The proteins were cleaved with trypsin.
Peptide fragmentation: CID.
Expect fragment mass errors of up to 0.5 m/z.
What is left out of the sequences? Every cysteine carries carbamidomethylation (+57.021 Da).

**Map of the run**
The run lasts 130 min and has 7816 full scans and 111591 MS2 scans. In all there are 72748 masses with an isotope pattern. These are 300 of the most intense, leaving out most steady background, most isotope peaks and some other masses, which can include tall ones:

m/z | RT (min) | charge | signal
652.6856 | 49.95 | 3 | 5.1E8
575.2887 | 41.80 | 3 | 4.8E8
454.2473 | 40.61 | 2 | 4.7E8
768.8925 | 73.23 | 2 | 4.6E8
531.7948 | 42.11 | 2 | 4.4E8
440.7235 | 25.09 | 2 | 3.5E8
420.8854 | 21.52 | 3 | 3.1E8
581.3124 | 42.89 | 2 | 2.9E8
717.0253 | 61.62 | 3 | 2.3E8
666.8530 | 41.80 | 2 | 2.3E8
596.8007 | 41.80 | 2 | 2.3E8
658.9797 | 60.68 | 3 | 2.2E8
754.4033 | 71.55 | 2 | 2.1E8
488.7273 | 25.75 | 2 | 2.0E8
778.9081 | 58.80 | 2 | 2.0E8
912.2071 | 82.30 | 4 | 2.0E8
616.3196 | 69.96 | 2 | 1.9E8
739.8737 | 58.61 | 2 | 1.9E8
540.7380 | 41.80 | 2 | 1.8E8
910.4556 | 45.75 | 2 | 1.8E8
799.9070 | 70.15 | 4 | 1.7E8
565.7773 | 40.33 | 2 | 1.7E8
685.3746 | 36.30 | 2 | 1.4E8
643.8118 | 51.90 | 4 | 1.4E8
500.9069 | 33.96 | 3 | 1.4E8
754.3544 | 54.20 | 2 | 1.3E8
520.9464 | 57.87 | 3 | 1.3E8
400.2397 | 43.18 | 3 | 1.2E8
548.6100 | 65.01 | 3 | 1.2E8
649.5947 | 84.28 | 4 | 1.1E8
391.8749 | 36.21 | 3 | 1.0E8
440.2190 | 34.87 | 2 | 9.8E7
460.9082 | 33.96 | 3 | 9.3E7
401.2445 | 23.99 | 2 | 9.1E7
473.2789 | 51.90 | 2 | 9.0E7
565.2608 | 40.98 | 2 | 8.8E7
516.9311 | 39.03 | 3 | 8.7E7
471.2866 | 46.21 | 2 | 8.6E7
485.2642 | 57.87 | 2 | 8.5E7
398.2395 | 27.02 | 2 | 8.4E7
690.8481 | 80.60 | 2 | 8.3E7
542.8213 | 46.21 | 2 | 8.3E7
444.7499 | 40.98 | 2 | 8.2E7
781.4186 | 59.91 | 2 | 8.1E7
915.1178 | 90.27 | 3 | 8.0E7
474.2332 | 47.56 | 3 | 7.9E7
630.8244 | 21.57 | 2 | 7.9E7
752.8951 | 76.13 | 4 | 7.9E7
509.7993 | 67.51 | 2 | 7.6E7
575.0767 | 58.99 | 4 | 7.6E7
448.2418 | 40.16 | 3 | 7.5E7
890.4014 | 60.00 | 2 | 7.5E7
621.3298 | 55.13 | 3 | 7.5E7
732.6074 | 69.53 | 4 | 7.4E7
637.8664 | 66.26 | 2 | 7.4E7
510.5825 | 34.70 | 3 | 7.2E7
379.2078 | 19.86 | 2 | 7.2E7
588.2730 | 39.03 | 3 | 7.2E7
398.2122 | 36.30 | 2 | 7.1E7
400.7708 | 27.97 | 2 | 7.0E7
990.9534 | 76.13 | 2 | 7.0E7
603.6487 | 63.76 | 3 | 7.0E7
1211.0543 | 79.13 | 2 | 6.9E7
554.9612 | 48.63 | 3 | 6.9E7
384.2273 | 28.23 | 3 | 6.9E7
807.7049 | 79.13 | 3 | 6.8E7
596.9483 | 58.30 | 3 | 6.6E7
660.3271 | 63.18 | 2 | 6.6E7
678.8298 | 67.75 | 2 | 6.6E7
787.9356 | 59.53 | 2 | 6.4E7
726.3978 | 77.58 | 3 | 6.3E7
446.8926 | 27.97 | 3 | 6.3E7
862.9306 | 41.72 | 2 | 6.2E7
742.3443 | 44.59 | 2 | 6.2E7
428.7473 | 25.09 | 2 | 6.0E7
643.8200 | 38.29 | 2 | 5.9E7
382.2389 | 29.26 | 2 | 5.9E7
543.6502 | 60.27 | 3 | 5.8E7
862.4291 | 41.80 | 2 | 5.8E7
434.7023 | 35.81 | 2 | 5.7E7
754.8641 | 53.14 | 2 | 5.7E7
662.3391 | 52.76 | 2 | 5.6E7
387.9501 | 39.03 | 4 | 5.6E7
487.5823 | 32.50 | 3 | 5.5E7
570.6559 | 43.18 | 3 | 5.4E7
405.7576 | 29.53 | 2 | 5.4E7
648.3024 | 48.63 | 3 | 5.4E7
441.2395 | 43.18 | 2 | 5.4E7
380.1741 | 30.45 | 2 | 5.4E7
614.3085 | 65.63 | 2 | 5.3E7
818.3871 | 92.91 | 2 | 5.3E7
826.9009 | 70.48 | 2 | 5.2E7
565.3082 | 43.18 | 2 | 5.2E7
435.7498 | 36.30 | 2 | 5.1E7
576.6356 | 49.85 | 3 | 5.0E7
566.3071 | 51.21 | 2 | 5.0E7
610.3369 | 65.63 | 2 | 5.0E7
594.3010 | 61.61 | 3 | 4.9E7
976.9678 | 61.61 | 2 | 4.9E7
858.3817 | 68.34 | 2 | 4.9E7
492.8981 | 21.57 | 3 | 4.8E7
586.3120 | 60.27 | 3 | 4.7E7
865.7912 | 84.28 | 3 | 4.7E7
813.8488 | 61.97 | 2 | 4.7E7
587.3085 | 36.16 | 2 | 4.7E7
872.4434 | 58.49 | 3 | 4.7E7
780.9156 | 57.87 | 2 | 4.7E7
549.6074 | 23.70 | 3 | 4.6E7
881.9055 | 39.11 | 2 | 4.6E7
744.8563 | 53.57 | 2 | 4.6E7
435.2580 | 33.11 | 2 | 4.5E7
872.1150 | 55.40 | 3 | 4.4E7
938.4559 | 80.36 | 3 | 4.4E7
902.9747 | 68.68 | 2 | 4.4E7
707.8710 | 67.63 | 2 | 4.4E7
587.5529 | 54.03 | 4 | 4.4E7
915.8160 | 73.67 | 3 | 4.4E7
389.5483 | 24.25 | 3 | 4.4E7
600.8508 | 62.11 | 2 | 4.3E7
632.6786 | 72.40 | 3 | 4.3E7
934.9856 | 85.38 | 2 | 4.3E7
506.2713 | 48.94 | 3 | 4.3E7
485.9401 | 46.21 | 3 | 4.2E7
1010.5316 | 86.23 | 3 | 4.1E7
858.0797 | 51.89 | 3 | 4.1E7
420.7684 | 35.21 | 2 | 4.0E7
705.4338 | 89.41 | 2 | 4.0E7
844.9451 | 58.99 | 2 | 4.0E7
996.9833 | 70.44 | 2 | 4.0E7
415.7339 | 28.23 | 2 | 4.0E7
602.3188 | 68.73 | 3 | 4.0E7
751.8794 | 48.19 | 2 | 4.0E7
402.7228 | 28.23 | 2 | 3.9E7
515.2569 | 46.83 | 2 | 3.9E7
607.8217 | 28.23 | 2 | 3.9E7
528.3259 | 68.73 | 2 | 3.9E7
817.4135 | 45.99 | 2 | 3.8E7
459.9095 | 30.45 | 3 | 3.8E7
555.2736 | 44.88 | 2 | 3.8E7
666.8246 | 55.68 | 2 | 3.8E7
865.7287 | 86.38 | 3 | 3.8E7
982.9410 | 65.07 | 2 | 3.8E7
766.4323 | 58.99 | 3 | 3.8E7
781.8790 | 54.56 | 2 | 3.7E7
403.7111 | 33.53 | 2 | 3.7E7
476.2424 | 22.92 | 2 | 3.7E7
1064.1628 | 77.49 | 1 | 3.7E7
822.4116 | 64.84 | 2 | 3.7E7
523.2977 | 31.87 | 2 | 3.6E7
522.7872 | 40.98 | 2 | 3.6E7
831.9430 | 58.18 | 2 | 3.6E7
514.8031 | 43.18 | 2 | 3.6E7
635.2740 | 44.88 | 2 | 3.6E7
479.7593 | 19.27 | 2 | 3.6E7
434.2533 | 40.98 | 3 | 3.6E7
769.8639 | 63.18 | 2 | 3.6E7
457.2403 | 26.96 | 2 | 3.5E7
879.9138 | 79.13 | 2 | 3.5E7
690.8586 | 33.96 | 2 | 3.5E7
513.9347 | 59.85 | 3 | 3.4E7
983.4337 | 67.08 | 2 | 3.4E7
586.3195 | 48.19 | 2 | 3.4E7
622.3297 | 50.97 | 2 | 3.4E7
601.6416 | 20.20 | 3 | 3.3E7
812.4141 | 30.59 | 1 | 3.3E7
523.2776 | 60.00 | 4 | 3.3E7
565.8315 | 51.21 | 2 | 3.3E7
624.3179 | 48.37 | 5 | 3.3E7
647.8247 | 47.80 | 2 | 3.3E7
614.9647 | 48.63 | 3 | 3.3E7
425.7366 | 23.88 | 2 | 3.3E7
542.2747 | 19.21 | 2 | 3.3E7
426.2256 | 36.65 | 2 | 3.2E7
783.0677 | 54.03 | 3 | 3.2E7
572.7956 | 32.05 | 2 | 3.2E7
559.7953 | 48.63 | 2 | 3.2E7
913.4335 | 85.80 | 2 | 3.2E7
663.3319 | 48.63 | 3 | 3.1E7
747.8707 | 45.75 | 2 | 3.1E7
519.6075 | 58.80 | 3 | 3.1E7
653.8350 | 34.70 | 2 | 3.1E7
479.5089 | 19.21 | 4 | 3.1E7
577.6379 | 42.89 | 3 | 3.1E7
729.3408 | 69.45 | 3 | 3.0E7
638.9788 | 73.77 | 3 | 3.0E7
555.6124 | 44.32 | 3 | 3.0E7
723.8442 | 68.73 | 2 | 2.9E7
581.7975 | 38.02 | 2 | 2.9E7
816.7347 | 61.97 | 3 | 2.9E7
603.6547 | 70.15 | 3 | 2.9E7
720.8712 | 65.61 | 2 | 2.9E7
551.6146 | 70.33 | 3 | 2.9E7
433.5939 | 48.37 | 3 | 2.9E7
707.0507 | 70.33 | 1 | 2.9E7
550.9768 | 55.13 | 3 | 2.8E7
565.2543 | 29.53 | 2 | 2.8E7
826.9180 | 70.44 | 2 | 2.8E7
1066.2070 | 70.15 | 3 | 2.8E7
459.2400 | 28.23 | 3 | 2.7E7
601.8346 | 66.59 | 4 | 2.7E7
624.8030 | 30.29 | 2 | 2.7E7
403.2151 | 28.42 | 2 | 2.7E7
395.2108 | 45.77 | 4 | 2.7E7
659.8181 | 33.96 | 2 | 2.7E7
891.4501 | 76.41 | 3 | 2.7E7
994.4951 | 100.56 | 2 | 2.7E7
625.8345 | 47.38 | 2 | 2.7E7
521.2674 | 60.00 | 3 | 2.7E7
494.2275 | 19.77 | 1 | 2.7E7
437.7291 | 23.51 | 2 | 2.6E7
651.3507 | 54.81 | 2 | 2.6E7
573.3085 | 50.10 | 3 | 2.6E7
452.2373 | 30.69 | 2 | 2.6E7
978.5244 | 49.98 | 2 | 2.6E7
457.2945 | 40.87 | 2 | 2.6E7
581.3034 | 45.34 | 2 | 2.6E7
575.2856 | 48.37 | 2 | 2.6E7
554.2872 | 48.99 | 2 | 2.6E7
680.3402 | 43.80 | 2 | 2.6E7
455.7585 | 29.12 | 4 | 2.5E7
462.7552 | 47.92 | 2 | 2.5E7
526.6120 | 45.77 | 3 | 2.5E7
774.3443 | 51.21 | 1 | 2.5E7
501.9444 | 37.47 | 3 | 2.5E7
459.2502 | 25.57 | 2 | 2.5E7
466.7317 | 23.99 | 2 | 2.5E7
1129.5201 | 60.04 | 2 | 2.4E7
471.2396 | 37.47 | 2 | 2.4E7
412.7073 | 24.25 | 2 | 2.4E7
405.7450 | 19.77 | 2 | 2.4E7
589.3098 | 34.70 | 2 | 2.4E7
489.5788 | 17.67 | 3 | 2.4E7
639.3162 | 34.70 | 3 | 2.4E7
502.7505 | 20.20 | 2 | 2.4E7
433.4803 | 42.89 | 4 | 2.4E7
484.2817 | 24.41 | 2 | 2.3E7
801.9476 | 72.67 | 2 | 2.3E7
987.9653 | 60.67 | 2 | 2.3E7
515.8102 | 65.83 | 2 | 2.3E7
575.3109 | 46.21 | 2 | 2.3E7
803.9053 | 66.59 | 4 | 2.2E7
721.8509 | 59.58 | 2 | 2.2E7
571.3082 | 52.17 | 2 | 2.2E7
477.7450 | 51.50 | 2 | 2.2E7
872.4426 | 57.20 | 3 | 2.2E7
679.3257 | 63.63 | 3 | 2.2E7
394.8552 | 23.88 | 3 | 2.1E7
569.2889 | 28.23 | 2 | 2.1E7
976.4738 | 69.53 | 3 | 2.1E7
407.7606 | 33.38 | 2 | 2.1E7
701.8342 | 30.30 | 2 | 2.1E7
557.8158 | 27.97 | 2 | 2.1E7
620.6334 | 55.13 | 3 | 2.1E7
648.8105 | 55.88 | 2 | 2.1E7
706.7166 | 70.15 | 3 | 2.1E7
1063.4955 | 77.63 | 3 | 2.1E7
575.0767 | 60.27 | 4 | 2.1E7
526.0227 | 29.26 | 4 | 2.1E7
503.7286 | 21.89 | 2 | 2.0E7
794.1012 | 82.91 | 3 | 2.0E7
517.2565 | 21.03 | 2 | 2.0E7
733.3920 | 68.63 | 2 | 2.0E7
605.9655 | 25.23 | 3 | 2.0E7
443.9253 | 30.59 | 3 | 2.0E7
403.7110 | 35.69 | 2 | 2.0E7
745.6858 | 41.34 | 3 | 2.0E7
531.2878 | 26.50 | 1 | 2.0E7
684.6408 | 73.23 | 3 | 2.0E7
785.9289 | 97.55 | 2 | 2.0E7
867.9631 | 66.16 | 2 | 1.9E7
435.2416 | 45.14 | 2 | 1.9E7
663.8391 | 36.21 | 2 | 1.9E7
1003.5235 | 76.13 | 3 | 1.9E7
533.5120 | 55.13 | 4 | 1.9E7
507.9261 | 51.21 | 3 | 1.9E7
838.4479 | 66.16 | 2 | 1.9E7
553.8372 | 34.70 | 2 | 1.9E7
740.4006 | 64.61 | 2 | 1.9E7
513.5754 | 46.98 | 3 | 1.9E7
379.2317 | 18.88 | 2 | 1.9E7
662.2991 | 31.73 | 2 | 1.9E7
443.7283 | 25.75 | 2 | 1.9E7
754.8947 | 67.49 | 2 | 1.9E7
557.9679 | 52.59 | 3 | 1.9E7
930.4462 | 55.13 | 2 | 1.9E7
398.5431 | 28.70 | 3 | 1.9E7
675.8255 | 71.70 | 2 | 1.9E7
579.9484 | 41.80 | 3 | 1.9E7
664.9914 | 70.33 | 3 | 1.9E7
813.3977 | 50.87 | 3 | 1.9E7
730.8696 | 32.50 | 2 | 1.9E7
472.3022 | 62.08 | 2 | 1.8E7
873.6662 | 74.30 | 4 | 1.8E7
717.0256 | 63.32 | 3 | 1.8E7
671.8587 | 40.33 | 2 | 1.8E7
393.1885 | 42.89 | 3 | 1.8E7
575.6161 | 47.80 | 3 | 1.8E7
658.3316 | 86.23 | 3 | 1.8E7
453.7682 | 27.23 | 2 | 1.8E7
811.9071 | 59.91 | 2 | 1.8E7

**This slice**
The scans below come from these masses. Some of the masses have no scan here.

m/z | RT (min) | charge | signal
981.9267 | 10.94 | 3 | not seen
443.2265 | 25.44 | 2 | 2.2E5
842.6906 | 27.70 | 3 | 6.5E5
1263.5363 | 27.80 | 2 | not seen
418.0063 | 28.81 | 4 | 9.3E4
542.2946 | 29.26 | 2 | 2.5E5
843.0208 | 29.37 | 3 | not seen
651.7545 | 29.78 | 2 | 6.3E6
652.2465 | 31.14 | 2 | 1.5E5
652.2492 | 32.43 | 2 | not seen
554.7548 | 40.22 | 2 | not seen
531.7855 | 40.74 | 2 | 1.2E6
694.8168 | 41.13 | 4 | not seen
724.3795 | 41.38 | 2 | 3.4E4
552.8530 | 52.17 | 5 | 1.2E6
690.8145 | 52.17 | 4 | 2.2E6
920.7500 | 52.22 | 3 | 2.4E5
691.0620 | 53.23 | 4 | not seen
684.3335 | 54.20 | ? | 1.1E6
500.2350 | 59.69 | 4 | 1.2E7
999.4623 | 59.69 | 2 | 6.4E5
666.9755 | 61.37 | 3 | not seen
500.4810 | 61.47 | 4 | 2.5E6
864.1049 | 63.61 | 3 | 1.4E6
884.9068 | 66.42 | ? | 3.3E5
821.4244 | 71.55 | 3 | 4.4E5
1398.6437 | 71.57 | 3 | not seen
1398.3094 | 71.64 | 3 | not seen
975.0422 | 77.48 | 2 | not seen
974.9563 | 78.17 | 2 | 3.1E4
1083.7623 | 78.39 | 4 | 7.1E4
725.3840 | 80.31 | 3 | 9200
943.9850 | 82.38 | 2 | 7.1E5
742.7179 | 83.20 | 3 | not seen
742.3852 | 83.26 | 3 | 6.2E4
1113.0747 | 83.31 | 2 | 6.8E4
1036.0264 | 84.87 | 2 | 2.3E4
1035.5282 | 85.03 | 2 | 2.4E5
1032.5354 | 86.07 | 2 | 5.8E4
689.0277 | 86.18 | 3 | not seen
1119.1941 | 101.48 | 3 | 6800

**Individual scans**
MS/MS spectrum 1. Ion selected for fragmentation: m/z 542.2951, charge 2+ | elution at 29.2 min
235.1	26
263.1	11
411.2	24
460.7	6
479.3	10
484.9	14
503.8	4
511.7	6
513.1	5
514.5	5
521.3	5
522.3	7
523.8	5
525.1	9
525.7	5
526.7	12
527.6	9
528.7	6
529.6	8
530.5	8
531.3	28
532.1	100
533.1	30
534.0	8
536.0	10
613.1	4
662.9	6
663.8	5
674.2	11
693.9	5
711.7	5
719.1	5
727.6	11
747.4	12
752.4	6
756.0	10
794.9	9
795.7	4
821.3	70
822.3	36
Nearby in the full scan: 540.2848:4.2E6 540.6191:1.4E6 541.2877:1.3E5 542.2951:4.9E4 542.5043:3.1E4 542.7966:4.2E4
Leading candidate: YVFENVGKK [very high]
Matched peaks: 821.3 is y7, 822.3 is y7 M+1, 235.1 is a2, 411.2 is y7 2+, 674.2 is y6, 263.1 is b2, 752.4 is b6, 521.3 is b4-H2O

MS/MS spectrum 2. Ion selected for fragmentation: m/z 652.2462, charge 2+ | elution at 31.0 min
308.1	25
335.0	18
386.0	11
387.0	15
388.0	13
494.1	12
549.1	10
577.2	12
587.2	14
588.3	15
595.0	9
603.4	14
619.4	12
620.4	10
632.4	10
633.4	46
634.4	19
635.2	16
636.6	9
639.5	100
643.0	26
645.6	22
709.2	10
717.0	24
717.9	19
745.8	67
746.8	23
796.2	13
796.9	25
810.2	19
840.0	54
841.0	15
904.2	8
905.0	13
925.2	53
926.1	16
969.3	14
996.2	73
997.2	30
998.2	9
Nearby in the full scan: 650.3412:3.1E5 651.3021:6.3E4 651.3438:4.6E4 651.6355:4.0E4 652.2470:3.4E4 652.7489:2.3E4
Leading candidate: FCAN[Deamidated]TCVDCR [very high]
Matched peaks: 996.2 is y8, 925.2 is y7, 997.2 is y8 M+1, 643.0 is precursor-H2O 2+, 308.1 is b2, 810.2 is y6, 335.0 is y2, 926.1 is y7 M+1, 969.3 is b8, 494.1 is b4, 577.2 is b5-H2O, 549.1 is y4, 709.2 is y5, 595.0 is b5

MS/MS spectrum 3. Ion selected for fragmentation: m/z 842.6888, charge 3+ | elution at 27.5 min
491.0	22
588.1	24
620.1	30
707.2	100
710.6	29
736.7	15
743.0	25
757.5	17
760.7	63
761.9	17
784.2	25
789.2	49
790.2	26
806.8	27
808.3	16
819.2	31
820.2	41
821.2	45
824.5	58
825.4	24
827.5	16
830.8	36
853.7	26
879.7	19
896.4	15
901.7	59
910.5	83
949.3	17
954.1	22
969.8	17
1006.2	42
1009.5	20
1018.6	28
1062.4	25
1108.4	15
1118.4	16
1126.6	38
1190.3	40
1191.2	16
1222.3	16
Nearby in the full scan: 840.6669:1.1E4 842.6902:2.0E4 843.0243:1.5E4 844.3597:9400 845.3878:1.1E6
Leading candidate: SGENEAQKEDSEDTGELSESQEK [very high]
Matched peaks: 707.2 is y6, 910.5 is b17 2+, 760.7 is b14 2+, 789.2 is b15 2+, 1006.2 is y9, 820.2 is y7, 1190.3 is b22 2+, 1126.6 is y20 2+, 620.1 is y5, 710.6 is b13 2+ or y13-H2O 2+, 1018.6 is b19 2+, 853.7 is b16 2+, 1062.4 is b20 2+, 588.1 is b6 or b11 2+, 491.0 is y4, 954.1 is b18 2+, 1009.5 is b19-H2O 2+, 969.8 is y17 2+, 949.3 is y8, 1222.3 is y11

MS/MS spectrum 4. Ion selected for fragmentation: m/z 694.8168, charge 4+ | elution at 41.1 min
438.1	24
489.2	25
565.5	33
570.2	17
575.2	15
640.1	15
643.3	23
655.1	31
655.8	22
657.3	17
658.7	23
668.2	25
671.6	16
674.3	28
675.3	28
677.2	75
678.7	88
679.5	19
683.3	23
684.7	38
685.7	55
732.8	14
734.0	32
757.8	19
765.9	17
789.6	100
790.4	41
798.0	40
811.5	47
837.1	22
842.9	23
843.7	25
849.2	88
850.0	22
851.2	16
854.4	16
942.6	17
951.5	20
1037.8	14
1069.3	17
Leading candidate: ASGEHVTEEEIESLM[Oxidation]KDGDKNNDGR [high]
Matched peaks: 849.2 is b23 3+, 811.5 is b8 or y21 3+, 798.0 is y14 2+, 951.5 is b17 2+, 765.9 is y20 3+, 942.6 is b17-H2O 2+, 570.2 is y15 3+, 1069.3 is b10, 854.4 is y15 2+ or y22 3+, 575.2 is y5, 1037.8 is b19 2+

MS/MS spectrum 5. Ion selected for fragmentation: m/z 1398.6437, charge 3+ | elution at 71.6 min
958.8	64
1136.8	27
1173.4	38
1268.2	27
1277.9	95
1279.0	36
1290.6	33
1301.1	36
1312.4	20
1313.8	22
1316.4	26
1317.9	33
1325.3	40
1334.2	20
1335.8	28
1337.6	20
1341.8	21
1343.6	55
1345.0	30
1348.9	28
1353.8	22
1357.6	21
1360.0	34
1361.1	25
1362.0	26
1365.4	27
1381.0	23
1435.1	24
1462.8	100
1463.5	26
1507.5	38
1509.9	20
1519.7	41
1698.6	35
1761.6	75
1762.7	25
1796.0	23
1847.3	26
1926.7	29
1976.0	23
Leading candidate: IQVDESPSADLLGSPEPLATQQPQEEEEHCASSMPWAK via the M+2 peak [low]; or IQVDESPSADLLGSPEPLATQQPQ[Deamidated]EEEEHCASSMPWAK via the M+1 peak [very low]
A deamidated peptide is hard to tell from a heavier isotope of the unmodified one.
Matched peaks (best match): 1462.8 is y26 2+, 1277.9 is y22 2+, 1519.7 is y27 2+, 1317.9 is y36 3+, 1926.7 is y35 2+, 1136.8 is y19 2+, 1316.4 is b25 2+, 1976.0 is y36 2+, 1381.0 is b26 2+, 1509.9 is b28 2+ or b15

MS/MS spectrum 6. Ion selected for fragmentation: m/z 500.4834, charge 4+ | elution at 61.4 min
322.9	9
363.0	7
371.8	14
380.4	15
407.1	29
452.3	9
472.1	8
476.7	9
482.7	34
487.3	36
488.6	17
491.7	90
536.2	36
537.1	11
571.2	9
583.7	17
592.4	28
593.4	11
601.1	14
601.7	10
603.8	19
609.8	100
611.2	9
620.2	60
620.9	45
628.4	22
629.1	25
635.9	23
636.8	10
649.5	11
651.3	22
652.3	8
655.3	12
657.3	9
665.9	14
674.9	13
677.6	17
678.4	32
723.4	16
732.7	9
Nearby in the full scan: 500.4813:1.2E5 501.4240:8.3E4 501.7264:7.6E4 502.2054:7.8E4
Leading candidate: DGDKN[Deamidated]NDGRIDFDEFLK [low]; or DGDKNN[Deamidated]DGRIDFDEFLK [very low]; or DGDKNNDGR[Deamidated]IDFDEFLK [very low]
Same sequence; the site is what is uncertain.
Matched peaks (best match): 609.8 is y15 3+, 620.2 is y10 2+, 487.3 is b9 2+, 536.2 is y4, 407.1 is y3, 651.3 is y5, 674.9 is b12 2+, 537.1 is y4 M+1, 652.3 is y5 M+1, 363.0 is b10 3+

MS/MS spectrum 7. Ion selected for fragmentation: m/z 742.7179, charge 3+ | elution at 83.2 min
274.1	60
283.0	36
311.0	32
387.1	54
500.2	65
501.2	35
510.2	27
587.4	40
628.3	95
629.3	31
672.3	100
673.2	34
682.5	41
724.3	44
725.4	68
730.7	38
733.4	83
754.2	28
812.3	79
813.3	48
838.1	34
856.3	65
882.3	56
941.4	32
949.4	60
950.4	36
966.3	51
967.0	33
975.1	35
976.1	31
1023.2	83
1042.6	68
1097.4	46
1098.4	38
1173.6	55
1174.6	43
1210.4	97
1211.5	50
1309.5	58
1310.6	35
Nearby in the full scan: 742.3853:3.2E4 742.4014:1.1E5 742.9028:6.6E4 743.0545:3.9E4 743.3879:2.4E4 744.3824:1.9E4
Leading candidate: IYLTADNLVLNLQDESFTR via the M+1 peak [low]
Matched peaks: 672.3 is b12 2+, 882.3 is y7, 975.1 is y17 2+, 754.2 is y6, 510.2 is y4

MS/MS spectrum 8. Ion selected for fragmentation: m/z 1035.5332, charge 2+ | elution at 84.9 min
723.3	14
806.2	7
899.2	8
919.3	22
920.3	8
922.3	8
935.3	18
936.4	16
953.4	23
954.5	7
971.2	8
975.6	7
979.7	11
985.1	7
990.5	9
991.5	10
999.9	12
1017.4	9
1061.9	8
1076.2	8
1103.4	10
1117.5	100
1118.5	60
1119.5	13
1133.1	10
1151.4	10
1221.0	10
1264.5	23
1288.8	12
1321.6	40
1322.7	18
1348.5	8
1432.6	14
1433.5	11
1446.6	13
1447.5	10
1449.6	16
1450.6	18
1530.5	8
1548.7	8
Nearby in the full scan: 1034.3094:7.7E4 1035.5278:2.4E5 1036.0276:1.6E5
Leading candidate: LCFTVQGFPTPVVQWYK [very high]
Matched peaks: 1117.5 is y9, 1118.5 is y9 M+1, 1321.6 is y11, 1264.5 is y10, 953.4 is b8, 919.3 is y7, 1450.6 is y12 M+1, 1322.7 is y11 M+1, 935.3 is b8-H2O, 1449.6 is y12, 1432.6 is y12-NH3, 723.3 is y5, 1446.6 is b13, 1433.5 is y12-NH3 M+1, 1447.5 is b13 M+1, 1151.4 is b10, 1548.7 is y13, 920.3 is y7 M+1, 954.5 is b8 M+1, 806.2 is b7

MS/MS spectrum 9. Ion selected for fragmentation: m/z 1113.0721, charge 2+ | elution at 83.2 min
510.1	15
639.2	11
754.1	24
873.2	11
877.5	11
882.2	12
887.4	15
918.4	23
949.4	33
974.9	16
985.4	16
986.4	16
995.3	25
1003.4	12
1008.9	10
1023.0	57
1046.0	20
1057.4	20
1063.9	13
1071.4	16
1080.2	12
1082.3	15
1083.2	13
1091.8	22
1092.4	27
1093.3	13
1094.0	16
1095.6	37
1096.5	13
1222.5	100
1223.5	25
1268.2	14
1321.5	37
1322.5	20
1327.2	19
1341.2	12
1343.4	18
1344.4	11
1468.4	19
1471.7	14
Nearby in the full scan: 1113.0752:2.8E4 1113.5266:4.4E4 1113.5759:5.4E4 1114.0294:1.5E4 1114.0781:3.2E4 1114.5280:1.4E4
Leading candidate: IYLTADNLVLNLQDESFTR [very high]
Matched peaks: 1222.5 is y10, 1321.5 is y11, 1092.4 is y9-NH3, 1223.5 is y10 M+1, 995.3 is y8, 754.1 is y6, 918.4 is y16 2+, 1322.5 is y11 M+1, 974.9 is y17 2+, 986.4 is b9-NH3, 985.4 is b9-H2O, 887.4 is b8-NH3, 510.1 is y4, 1471.7 is b13, 1093.3 is y9-NH3 M+1, 1003.4 is b9, 882.2 is y7, 639.2 is y5

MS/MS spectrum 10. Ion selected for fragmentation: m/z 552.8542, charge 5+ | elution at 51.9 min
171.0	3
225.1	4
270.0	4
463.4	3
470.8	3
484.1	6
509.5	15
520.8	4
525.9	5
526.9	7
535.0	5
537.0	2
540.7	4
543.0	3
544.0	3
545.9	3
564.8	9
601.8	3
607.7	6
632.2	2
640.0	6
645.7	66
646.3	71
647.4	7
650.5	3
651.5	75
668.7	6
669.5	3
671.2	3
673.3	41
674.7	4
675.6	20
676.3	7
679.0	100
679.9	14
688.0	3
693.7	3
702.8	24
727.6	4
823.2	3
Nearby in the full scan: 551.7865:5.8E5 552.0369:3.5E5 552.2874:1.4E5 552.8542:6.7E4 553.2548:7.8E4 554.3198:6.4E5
Leading candidate: ASGEHVTEEEIESLMKDGDKNNDGR [high]
Matched peaks: 564.8 is y15 3+

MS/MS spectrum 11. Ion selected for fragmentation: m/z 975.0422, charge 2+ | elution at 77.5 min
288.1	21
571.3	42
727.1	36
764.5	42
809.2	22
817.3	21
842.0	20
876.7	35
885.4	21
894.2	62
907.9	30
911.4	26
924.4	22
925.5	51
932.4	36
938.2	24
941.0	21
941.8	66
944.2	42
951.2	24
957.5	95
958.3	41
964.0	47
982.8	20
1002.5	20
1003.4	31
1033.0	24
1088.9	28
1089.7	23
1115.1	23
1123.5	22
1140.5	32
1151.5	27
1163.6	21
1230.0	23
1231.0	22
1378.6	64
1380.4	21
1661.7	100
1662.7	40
Leading candidate: VPGDIVEVAVGDKVPADIR [very low]; or VPGDIVEVAVGDKVPADLR [very low]
Mass alone cannot separate the I and L versions.
Matched peaks (best match): 1661.7 is b17, 1378.6 is b14, 925.5 is y18 2+, 571.3 is y5, 1662.7 is b17 M+1, 876.7 is y17 2+, 1140.5 is y11, 1151.5 is b12, 1123.5 is y11-NH3 or a12, 809.2 is b8, 288.1 is y2

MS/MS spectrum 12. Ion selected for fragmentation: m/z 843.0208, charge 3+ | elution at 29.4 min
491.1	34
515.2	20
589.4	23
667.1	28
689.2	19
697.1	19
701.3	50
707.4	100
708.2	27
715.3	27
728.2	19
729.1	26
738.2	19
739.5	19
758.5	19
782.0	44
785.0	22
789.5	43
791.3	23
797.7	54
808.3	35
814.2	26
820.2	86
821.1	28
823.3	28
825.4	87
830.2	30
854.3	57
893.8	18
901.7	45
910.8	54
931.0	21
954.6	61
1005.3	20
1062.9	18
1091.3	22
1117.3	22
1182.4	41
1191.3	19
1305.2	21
Compared with scan 3, this peptide measures about 1.00 Da heavier. Recurring here: scan 3's b17 2+, b18 2+, b20 2+, y4, y6 and y7.
Leading candidate: SGEN[Deamidated]EAQKEDSEDTGELSESQEK [moderate]
Matched peaks: 707.4 is y6, 820.2 is y7, 954.6 is b18 2+, 854.3 is b16 2+, 910.8 is b17 2+, 491.1 is y4, 821.1 is y7 M+1, 708.2 is y6 M+1, 814.2 is y22 3+, 1117.3 is b21-H2O 2+, 1305.2 is b12, 1005.3 is y18 2+, 1191.3 is b22 2+, 689.2 is y6-H2O or a7, 1062.9 is b20 2+

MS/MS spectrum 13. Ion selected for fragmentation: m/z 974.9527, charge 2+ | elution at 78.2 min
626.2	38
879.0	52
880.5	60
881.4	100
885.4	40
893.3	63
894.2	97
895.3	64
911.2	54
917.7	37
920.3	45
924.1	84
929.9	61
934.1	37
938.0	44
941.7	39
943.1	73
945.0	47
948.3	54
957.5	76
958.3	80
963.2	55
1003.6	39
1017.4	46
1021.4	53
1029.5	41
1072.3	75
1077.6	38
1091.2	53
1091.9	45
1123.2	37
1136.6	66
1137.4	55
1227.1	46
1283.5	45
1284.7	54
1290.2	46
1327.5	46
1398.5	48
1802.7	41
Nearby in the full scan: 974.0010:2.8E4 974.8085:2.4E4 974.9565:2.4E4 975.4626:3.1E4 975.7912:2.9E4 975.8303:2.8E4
Leading candidate: SNVFSMFDQTQIQEFK [moderate]
Matched peaks: 1136.6 is y9, 893.3 is y7, 1021.4 is y8, 1398.5 is b12, 1283.5 is y10, 1802.7 is b15

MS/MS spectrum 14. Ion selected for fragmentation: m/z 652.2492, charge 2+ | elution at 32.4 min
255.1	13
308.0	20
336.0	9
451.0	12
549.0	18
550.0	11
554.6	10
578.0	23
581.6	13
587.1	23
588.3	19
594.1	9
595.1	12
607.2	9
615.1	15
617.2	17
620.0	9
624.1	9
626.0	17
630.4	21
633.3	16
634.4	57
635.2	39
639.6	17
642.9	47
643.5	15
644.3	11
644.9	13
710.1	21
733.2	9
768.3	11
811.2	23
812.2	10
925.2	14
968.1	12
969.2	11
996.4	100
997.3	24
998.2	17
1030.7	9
Same precursor as scan 2. Shared peaks include that scan's b2, b5, y4, y7 and y8.
Leading candidate: FCAN[Deamidated]TCVDCR [low]; or FCANTCVDCR[Deamidated] [very low]
Same sequence; the site is what is uncertain.
Matched peaks (best match): 996.4 is y8, 642.9 is precursor-H2O 2+, 997.3 is y8 M+1, 308.0 is b2, 549.0 is y4, 925.2 is y7, 595.1 is b5

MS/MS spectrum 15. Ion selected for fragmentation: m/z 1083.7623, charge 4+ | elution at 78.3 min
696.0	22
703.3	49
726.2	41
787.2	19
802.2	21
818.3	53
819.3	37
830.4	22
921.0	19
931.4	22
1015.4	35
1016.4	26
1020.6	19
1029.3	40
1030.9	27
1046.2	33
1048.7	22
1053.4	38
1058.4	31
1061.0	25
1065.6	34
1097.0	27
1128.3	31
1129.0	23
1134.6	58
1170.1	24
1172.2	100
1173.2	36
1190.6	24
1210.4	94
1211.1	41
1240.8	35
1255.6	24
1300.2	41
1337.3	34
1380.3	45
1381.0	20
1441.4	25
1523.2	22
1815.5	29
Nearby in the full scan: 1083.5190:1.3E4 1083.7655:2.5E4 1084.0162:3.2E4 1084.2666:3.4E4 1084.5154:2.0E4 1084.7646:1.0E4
Leading candidate: MDDKNVVPICQPSAGVHIVMPGYYSPENMGLLDPATSDGR via the M+1 peak [moderate]
Matched peaks: 1172.2 is b32 3+, 1210.4 is y34 3+ or b33 3+, 818.3 is y8, 703.3 is y7 or b6, 1380.3 is b25 2+, 1300.2 is b36 3+, 1030.9 is b19 2+, 1097.0 is b20 2+, 1255.6 is b23 2+, 931.4 is y9, 830.4 is y16 2+, 802.2 is b7

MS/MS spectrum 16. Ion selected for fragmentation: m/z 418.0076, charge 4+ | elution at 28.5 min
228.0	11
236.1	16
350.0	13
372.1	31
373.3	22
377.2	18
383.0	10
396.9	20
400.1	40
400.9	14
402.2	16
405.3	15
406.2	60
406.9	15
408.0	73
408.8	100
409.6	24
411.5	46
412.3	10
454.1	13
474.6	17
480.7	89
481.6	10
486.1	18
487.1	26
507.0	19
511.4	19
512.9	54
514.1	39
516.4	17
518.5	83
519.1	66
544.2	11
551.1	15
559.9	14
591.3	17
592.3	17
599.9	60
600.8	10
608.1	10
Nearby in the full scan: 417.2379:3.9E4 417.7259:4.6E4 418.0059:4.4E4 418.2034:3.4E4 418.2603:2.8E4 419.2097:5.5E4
Leading candidate: KPEVPPPKVPEVPKK [very high]
Matched peaks: 406.2 is y11 3+, 599.9 is b11 2+, 372.1 is y3, 511.4 is y9 2+, 559.9 is y10 2+

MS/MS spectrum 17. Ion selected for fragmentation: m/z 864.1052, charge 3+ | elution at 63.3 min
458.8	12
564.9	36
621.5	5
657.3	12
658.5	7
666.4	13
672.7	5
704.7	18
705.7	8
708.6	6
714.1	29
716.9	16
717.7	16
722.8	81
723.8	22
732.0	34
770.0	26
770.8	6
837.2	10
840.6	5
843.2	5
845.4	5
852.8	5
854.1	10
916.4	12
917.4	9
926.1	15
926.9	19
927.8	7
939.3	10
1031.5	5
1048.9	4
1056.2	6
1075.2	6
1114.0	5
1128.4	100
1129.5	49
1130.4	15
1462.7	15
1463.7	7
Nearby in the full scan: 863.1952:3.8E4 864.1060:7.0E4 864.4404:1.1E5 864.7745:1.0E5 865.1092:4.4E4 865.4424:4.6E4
Leading candidate: KGLTEQQTQFTSLPDPPEVEFAK [high]
Matched peaks: 1128.4 is y10, 722.8 is b13-H2O 2+, 1129.5 is y10 M+1, 564.9 is y10 2+, 732.0 is b13 2+, 1462.7 is b13, 926.1 is b17-H2O 2+, 666.4 is b12-H2O 2+, 916.4 is y8, 458.8 is y8 2+, 657.3 is b6, 917.4 is y8 M+1, 1463.7 is b13 M+1, 852.8 is y15 2+, 1114.0 is b20 2+, 621.5 is y11 2+, 1048.9 is b19 2+

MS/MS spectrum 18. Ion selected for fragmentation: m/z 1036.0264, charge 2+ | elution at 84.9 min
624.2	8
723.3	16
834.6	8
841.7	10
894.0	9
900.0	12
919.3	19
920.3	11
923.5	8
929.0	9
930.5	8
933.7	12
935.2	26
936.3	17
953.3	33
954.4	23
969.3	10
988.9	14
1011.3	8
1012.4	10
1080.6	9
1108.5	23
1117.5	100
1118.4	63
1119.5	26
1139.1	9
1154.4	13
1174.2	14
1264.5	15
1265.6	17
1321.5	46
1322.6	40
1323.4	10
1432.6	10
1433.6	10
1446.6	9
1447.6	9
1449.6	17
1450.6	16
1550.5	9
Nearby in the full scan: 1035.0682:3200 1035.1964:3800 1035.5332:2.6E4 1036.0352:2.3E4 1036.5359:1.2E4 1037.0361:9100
Leading candidate: LCFTVQGFPTPVVQWYK via the M+1 peak [moderate]; or LCFTVQ[Deamidated]GFPTPVVQWYK [very low]
A deamidated peptide is hard to tell from a heavier isotope of the unmodified one.
Matched peaks (best match): 1117.5 is y9, 1118.4 is y9 M+1, 1321.5 is y11, 1322.6 is y11 M+1, 953.3 is b8, 935.2 is b8-H2O, 954.4 is b8 M+1, 919.3 is y7, 1449.6 is y12, 1450.6 is y12 M+1, 723.3 is y5, 1264.5 is y10, 920.3 is y7 M+1, 1432.6 is y12-NH3, 1433.6 is y12-NH3 M+1, 1447.6 is b13 M+1, 1446.6 is b13, 624.2 is y4

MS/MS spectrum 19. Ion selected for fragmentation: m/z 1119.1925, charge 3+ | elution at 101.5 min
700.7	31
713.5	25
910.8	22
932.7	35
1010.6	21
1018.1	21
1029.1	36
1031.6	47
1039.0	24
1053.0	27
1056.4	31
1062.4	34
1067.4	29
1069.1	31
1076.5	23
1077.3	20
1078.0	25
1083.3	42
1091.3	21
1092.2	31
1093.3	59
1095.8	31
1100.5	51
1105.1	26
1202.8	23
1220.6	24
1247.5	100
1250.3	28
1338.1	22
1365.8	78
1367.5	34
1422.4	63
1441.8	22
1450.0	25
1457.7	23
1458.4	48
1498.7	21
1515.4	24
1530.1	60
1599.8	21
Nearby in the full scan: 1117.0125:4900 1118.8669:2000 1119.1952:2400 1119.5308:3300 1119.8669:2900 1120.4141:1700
Leading candidate: no reliable match

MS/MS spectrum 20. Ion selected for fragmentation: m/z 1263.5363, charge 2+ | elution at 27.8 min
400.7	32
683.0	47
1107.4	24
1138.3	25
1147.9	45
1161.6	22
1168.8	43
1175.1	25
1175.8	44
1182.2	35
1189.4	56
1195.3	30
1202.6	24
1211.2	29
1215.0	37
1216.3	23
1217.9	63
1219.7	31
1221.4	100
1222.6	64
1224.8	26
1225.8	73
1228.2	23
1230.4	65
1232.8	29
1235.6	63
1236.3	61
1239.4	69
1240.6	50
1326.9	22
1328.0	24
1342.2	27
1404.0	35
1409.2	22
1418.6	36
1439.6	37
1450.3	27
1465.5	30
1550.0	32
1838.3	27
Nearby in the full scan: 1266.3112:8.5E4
Leading candidate: SGENEAQKEDSEDTGELSESQEK [low]
Matched peaks: 1211.2 is y22-H2O 2+, 1107.4 is y10

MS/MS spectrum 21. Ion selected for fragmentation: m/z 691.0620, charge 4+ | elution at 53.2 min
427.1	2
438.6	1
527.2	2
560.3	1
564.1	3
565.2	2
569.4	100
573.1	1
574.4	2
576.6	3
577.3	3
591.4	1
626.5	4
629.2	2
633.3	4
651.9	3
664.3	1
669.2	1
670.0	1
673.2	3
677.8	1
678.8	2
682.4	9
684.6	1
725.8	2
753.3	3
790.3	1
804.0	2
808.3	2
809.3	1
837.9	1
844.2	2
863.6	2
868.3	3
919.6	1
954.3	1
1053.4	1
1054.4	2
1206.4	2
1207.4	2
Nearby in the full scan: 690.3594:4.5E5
Leading candidate: ASGEHVTEEEIESLMKDGDKN[Deamidated]NDGR [low]; or ASGEHVTEEEIESLMKDGDKNN[Deamidated]DGR [low]
Same sequence; the site is what is uncertain.
Matched peaks (best match): 682.4 is b7 or y12 2+, 673.2 is y12-H2O 2+, 527.2 is y14 3+

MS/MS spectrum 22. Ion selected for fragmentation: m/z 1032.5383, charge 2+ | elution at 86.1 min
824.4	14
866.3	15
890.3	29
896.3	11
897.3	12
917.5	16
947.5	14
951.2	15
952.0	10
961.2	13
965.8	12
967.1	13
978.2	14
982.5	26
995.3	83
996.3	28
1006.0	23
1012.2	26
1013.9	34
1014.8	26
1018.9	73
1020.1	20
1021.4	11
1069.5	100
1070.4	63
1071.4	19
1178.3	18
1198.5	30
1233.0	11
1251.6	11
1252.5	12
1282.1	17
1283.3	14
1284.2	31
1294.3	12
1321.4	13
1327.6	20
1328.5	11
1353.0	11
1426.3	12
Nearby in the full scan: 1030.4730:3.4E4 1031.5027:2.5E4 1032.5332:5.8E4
Leading candidate: AVNPELLEEPPALSFFYK [high]
Matched peaks: 1069.5 is y9, 995.3 is b9, 1070.4 is y9 M+1, 1198.5 is y10, 890.3 is y15 2+, 996.3 is b9 M+1, 1327.6 is y11, 866.3 is b8, 947.5 is y16 2+, 1328.5 is y11 M+1

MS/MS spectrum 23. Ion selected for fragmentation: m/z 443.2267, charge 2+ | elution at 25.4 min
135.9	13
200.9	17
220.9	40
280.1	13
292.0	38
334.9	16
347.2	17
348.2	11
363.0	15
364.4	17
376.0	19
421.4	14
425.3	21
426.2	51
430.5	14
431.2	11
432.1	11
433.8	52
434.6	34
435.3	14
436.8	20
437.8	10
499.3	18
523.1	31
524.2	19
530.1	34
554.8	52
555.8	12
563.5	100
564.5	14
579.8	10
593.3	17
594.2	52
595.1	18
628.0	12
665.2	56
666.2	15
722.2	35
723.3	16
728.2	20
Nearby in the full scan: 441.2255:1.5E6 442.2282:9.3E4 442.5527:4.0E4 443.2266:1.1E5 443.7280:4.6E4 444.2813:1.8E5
Leading candidate: YGAAFTQK [very high]
Matched peaks: 665.2 is y6, 594.2 is y5, 433.8 is precursor-H2O 2+, 220.9 is b2, 292.0 is b3, 722.2 is y7, 523.1 is y4, 376.0 is y3, 595.1 is y5 M+1, 723.3 is y7 M+1, 363.0 is b4, 666.2 is y6 M+1

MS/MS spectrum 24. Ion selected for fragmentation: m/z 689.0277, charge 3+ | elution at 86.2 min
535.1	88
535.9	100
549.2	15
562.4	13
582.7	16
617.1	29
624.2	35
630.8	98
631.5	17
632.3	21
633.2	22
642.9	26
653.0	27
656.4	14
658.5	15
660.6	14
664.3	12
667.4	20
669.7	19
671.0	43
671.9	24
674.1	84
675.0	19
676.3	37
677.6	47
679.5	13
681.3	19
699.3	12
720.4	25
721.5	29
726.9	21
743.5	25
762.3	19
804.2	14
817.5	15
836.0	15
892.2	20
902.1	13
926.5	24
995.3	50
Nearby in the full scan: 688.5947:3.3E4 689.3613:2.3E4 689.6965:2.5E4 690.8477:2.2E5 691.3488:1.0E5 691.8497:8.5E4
Leading candidate: AVNPELLEEPPALSFFYK via the M+1 peak [very low]
Matched peaks: 630.8 is b12 2+, 535.1 is y9 2+, 624.2 is b6, 720.4 is b7-NH3, 804.2 is y6 or b15 2+, 664.3 is y11 2+

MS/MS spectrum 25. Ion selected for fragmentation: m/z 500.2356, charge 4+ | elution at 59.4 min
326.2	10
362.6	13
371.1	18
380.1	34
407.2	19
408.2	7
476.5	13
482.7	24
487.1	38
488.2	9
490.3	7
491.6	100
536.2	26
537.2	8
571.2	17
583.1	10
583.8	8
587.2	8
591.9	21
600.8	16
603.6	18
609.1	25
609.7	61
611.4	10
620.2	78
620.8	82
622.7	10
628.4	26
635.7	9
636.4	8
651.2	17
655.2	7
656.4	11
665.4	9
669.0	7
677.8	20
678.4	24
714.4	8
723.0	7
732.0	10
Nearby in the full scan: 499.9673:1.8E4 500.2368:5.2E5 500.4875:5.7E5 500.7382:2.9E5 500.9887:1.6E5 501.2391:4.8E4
Leading candidate: DGDKNNDGRIDFDEFLK [very high]
Matched peaks: 620.8 is y10 2+, 487.1 is b9 2+, 380.1 is b7 2+, 536.2 is y4, 591.9 is y9 2+ or b11-H2O 2+, 677.8 is y11 2+, 407.2 is y3, 651.2 is y5, 600.8 is b11 2+, 732.0 is b13 2+, 326.2 is y5 2+, 537.2 is y4 M+1, 408.2 is y3 M+1, 490.3 is y12 3+, 723.0 is b13-H2O 2+, 669.0 is y11-H2O 2+

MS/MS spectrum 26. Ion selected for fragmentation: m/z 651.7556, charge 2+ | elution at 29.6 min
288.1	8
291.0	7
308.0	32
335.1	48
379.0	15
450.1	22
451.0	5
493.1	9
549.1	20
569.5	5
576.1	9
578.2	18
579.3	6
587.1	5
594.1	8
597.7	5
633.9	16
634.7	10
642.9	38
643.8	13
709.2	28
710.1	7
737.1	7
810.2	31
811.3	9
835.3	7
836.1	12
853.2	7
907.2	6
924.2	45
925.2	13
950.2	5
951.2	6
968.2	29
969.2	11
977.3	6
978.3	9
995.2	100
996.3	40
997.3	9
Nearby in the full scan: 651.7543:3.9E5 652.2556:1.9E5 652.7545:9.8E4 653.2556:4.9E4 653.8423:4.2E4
Compared with scan 2, the neutral mass is about 0.98 Da lighter. The peaks in common include that scan's b2, y2, y4, y5 and y6.
Leading candidate: FCANTCVDCR [very high]
Matched peaks: 995.2 is y8, 335.1 is y2, 924.2 is y7, 996.3 is y8 M+1, 642.9 is precursor-H2O 2+, 308.0 is b2, 810.2 is y6, 968.2 is b8, 709.2 is y5, 450.1 is y3, 549.1 is y4, 578.2 is y9 2+, 379.0 is b3, 925.2 is y7 M+1, 836.1 is b7-NH3, 969.2 is b8 M+1, 978.3 is y8-NH3, 576.1 is b5-H2O, 811.3 is y6 M+1, 493.1 is b4, 594.1 is b5, 710.1 is y5 M+1, 853.2 is b7, 737.1 is b6-NH3, 835.3 is b7-H2O, 291.0 is b2-NH3, 977.3 is y8-H2O, 907.2 is y7-NH3, 951.2 is b8-NH3, 451.0 is y3 M+1, 950.2 is b8-H2O

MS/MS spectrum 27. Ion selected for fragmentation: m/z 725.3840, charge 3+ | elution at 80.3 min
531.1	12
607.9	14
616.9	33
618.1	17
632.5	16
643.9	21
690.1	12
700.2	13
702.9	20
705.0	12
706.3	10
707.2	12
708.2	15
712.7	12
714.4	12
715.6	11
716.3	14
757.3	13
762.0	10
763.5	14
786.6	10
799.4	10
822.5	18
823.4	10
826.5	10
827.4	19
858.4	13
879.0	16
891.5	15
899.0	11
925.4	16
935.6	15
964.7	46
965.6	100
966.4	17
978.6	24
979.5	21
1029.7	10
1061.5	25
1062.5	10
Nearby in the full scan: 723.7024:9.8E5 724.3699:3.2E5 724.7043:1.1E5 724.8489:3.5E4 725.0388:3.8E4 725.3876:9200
Leading candidate: no peptide assigned

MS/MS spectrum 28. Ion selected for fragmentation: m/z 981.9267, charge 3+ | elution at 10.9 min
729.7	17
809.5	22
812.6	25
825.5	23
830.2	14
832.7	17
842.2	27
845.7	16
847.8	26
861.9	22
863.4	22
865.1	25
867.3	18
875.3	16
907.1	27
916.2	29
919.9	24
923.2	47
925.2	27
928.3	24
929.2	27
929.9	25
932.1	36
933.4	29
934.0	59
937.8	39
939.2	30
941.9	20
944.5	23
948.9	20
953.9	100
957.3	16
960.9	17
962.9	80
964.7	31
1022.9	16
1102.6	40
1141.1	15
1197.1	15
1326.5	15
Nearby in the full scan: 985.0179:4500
Leading candidate: none found

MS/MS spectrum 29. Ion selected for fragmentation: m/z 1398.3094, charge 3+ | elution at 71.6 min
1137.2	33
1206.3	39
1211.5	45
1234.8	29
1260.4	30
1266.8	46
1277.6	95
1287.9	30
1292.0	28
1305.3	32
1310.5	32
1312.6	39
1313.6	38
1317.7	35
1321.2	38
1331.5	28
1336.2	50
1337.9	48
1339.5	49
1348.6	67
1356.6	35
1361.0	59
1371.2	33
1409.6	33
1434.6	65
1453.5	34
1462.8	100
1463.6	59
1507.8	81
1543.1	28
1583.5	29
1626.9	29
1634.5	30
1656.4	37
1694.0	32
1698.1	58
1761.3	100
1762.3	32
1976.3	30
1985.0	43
Leading candidate: IQVDESPSADLLGSPEPLATQQPQEEEEHCASSMPWAK via the M+1 peak [low]; or IQVDESPSADLLGSPEPLATQQPQ[Deamidated]EEEEHCASSMPWAK [very low]
A deamidated peptide is hard to tell from a heavier isotope of the unmodified one.
Matched peaks (best match): 1462.8 is y26 2+, 1277.6 is y22 2+, 1317.7 is y36 3+, 1137.2 is y19 2+, 1694.0 is b31 2+, 1976.3 is y36 2+

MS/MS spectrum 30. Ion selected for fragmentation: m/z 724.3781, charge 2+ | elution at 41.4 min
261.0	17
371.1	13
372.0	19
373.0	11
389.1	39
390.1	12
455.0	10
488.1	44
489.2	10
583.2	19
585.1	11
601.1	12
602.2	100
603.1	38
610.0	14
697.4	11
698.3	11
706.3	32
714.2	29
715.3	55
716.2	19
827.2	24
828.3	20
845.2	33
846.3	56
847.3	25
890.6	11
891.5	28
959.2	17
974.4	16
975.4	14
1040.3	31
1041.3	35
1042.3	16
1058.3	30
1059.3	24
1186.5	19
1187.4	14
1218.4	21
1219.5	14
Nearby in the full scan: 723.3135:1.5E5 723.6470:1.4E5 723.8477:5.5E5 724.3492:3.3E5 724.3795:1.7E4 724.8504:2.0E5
Leading candidate: GSRSTIKDNINDK [high]
Matched peaks: 602.2 is b6, 846.3 is y7, 715.3 is precursor-H2O 2+, 845.2 is b8, 847.3 is y7 M+1, 827.2 is b8-H2O, 1186.5 is b11, 959.2 is y8 or b9, 1187.4 is b11 M+1, 371.1 is b4-NH3, 585.1 is b6-NH3 or y5-H2O

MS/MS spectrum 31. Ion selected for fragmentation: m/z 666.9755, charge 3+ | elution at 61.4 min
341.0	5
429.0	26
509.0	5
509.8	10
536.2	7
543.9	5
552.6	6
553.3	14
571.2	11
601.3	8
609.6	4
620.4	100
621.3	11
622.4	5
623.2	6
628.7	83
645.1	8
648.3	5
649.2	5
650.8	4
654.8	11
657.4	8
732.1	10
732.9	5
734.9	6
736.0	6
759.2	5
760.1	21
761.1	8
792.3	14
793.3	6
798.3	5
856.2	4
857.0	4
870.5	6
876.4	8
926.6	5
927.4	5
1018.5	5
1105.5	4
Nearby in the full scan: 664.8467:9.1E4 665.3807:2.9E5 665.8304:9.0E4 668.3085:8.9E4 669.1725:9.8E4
Against scan 25, this peptide measures about 0.99 Da heavier. The peaks in common include scan 25's b11 2+, y4 and y10 2+.
Leading candidate: DGDKN[Deamidated]NDGRIDFDEFLK [moderate]; or DGDKNN[Deamidated]DGRIDFDEFLK [very low]
Same sequence; the site is what is uncertain.
Matched peaks (best match): 620.4 is y10 2+, 628.7 is y16 3+, 760.1 is b7, 792.3 is y13 2+, 571.2 is y14 3+, 732.1 is b13 2+ or a7, 761.1 is b7 M+1, 645.1 is b6, 601.3 is b11 2+, 536.2 is y4, 870.5 is b15 2+, 734.9 is y12 2+, 543.9 is b10 2+, 798.3 is y6, 856.2 is y14 2+

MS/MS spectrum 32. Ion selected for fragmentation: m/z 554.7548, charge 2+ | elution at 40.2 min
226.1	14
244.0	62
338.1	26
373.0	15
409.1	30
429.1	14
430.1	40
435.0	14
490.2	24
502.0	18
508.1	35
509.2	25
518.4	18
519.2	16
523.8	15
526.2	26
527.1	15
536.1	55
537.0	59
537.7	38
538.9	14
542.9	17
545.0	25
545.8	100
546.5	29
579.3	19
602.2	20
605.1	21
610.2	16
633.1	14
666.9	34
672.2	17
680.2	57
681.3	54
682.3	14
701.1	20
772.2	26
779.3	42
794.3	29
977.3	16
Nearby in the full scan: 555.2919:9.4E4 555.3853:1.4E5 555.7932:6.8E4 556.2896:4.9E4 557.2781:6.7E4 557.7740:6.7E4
Leading candidate: SIESSDTQEL [high]
Matched peaks: 545.8 is precursor-H2O 2+, 779.3 is y7, 490.2 is y4, 605.1 is y5, 977.3 is b9

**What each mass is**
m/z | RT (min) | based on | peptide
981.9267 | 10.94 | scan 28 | not assigned
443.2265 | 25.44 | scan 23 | YGAAFTQK
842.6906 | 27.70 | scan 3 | SGENEAQKEDSEDTGELSESQEK
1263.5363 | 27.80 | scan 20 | SGENEAQKEDSEDTGELSESQEK (uncertain)
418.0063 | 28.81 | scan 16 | KPEVPPPKVPEVPKK
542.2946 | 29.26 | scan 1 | YVFENVGKK
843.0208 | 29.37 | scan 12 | SGEN[Deamidated]EAQKEDSEDTGELSESQEK (uncertain)
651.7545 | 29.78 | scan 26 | FCANTCVDCR
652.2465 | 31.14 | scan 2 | FCAN[Deamidated]TCVDCR
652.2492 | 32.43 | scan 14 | FCAN[Deamidated]TCVDCR (uncertain)
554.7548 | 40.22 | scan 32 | SIESSDTQEL
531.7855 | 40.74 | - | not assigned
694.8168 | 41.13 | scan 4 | ASGEHVTEEEIESLM[Oxidation]KDGDKNNDGR
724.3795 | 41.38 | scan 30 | GSRSTIKDNINDK
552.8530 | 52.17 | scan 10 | ASGEHVTEEEIESLMKDGDKNNDGR
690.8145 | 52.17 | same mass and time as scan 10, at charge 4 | ASGEHVTEEEIESLMKDGDKNNDGR
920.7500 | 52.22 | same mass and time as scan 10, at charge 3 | ASGEHVTEEEIESLMKDGDKNNDGR
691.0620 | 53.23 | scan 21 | ASGEHVTEEEIESLMKDGDKN[Deamidated]NDGR (site uncertain)
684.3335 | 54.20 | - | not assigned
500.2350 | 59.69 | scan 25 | DGDKNNDGRIDFDEFLK
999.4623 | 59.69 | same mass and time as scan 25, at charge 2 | DGDKNNDGRIDFDEFLK
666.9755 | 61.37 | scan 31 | DGDKN[Deamidated]NDGRIDFDEFLK (site uncertain)
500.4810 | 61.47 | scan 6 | DGDKN[Deamidated]NDGRIDFDEFLK (site uncertain)
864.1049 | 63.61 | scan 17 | KGLTEQQTQFTSLPDPPEVEFAK
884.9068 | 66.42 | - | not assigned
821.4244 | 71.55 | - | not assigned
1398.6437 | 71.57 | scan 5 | IQVDESPSADLLGSPEPLATQQPQEEEEHCASSMPWAK via the M+2 peak (only a guess)
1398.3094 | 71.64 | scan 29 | IQVDESPSADLLGSPEPLATQQPQEEEEHCASSMPWAK via the M+1 peak (only a guess)
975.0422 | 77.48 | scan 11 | VPGDIVEVAVGDKVPADIR (only a guess)
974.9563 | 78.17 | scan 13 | SNVFSMFDQTQIQEFK (uncertain)
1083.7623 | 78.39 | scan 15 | MDDKNVVPICQPSAGVHIVMPGYYSPENMGLLDPATSDGR via the M+1 peak (uncertain)
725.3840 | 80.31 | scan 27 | not assigned
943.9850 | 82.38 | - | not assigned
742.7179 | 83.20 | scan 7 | IYLTADNLVLNLQDESFTR via the M+1 peak (only a guess)
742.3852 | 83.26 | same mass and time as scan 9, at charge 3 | IYLTADNLVLNLQDESFTR
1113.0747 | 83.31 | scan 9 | IYLTADNLVLNLQDESFTR
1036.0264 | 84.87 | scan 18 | LCFTVQGFPTPVVQWYK via the M+1 peak (uncertain)
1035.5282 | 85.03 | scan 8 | LCFTVQGFPTPVVQWYK
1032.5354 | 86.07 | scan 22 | AVNPELLEEPPALSFFYK
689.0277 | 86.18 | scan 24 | AVNPELLEEPPALSFFYK via the M+1 peak (only a guess)
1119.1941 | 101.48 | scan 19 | not assigned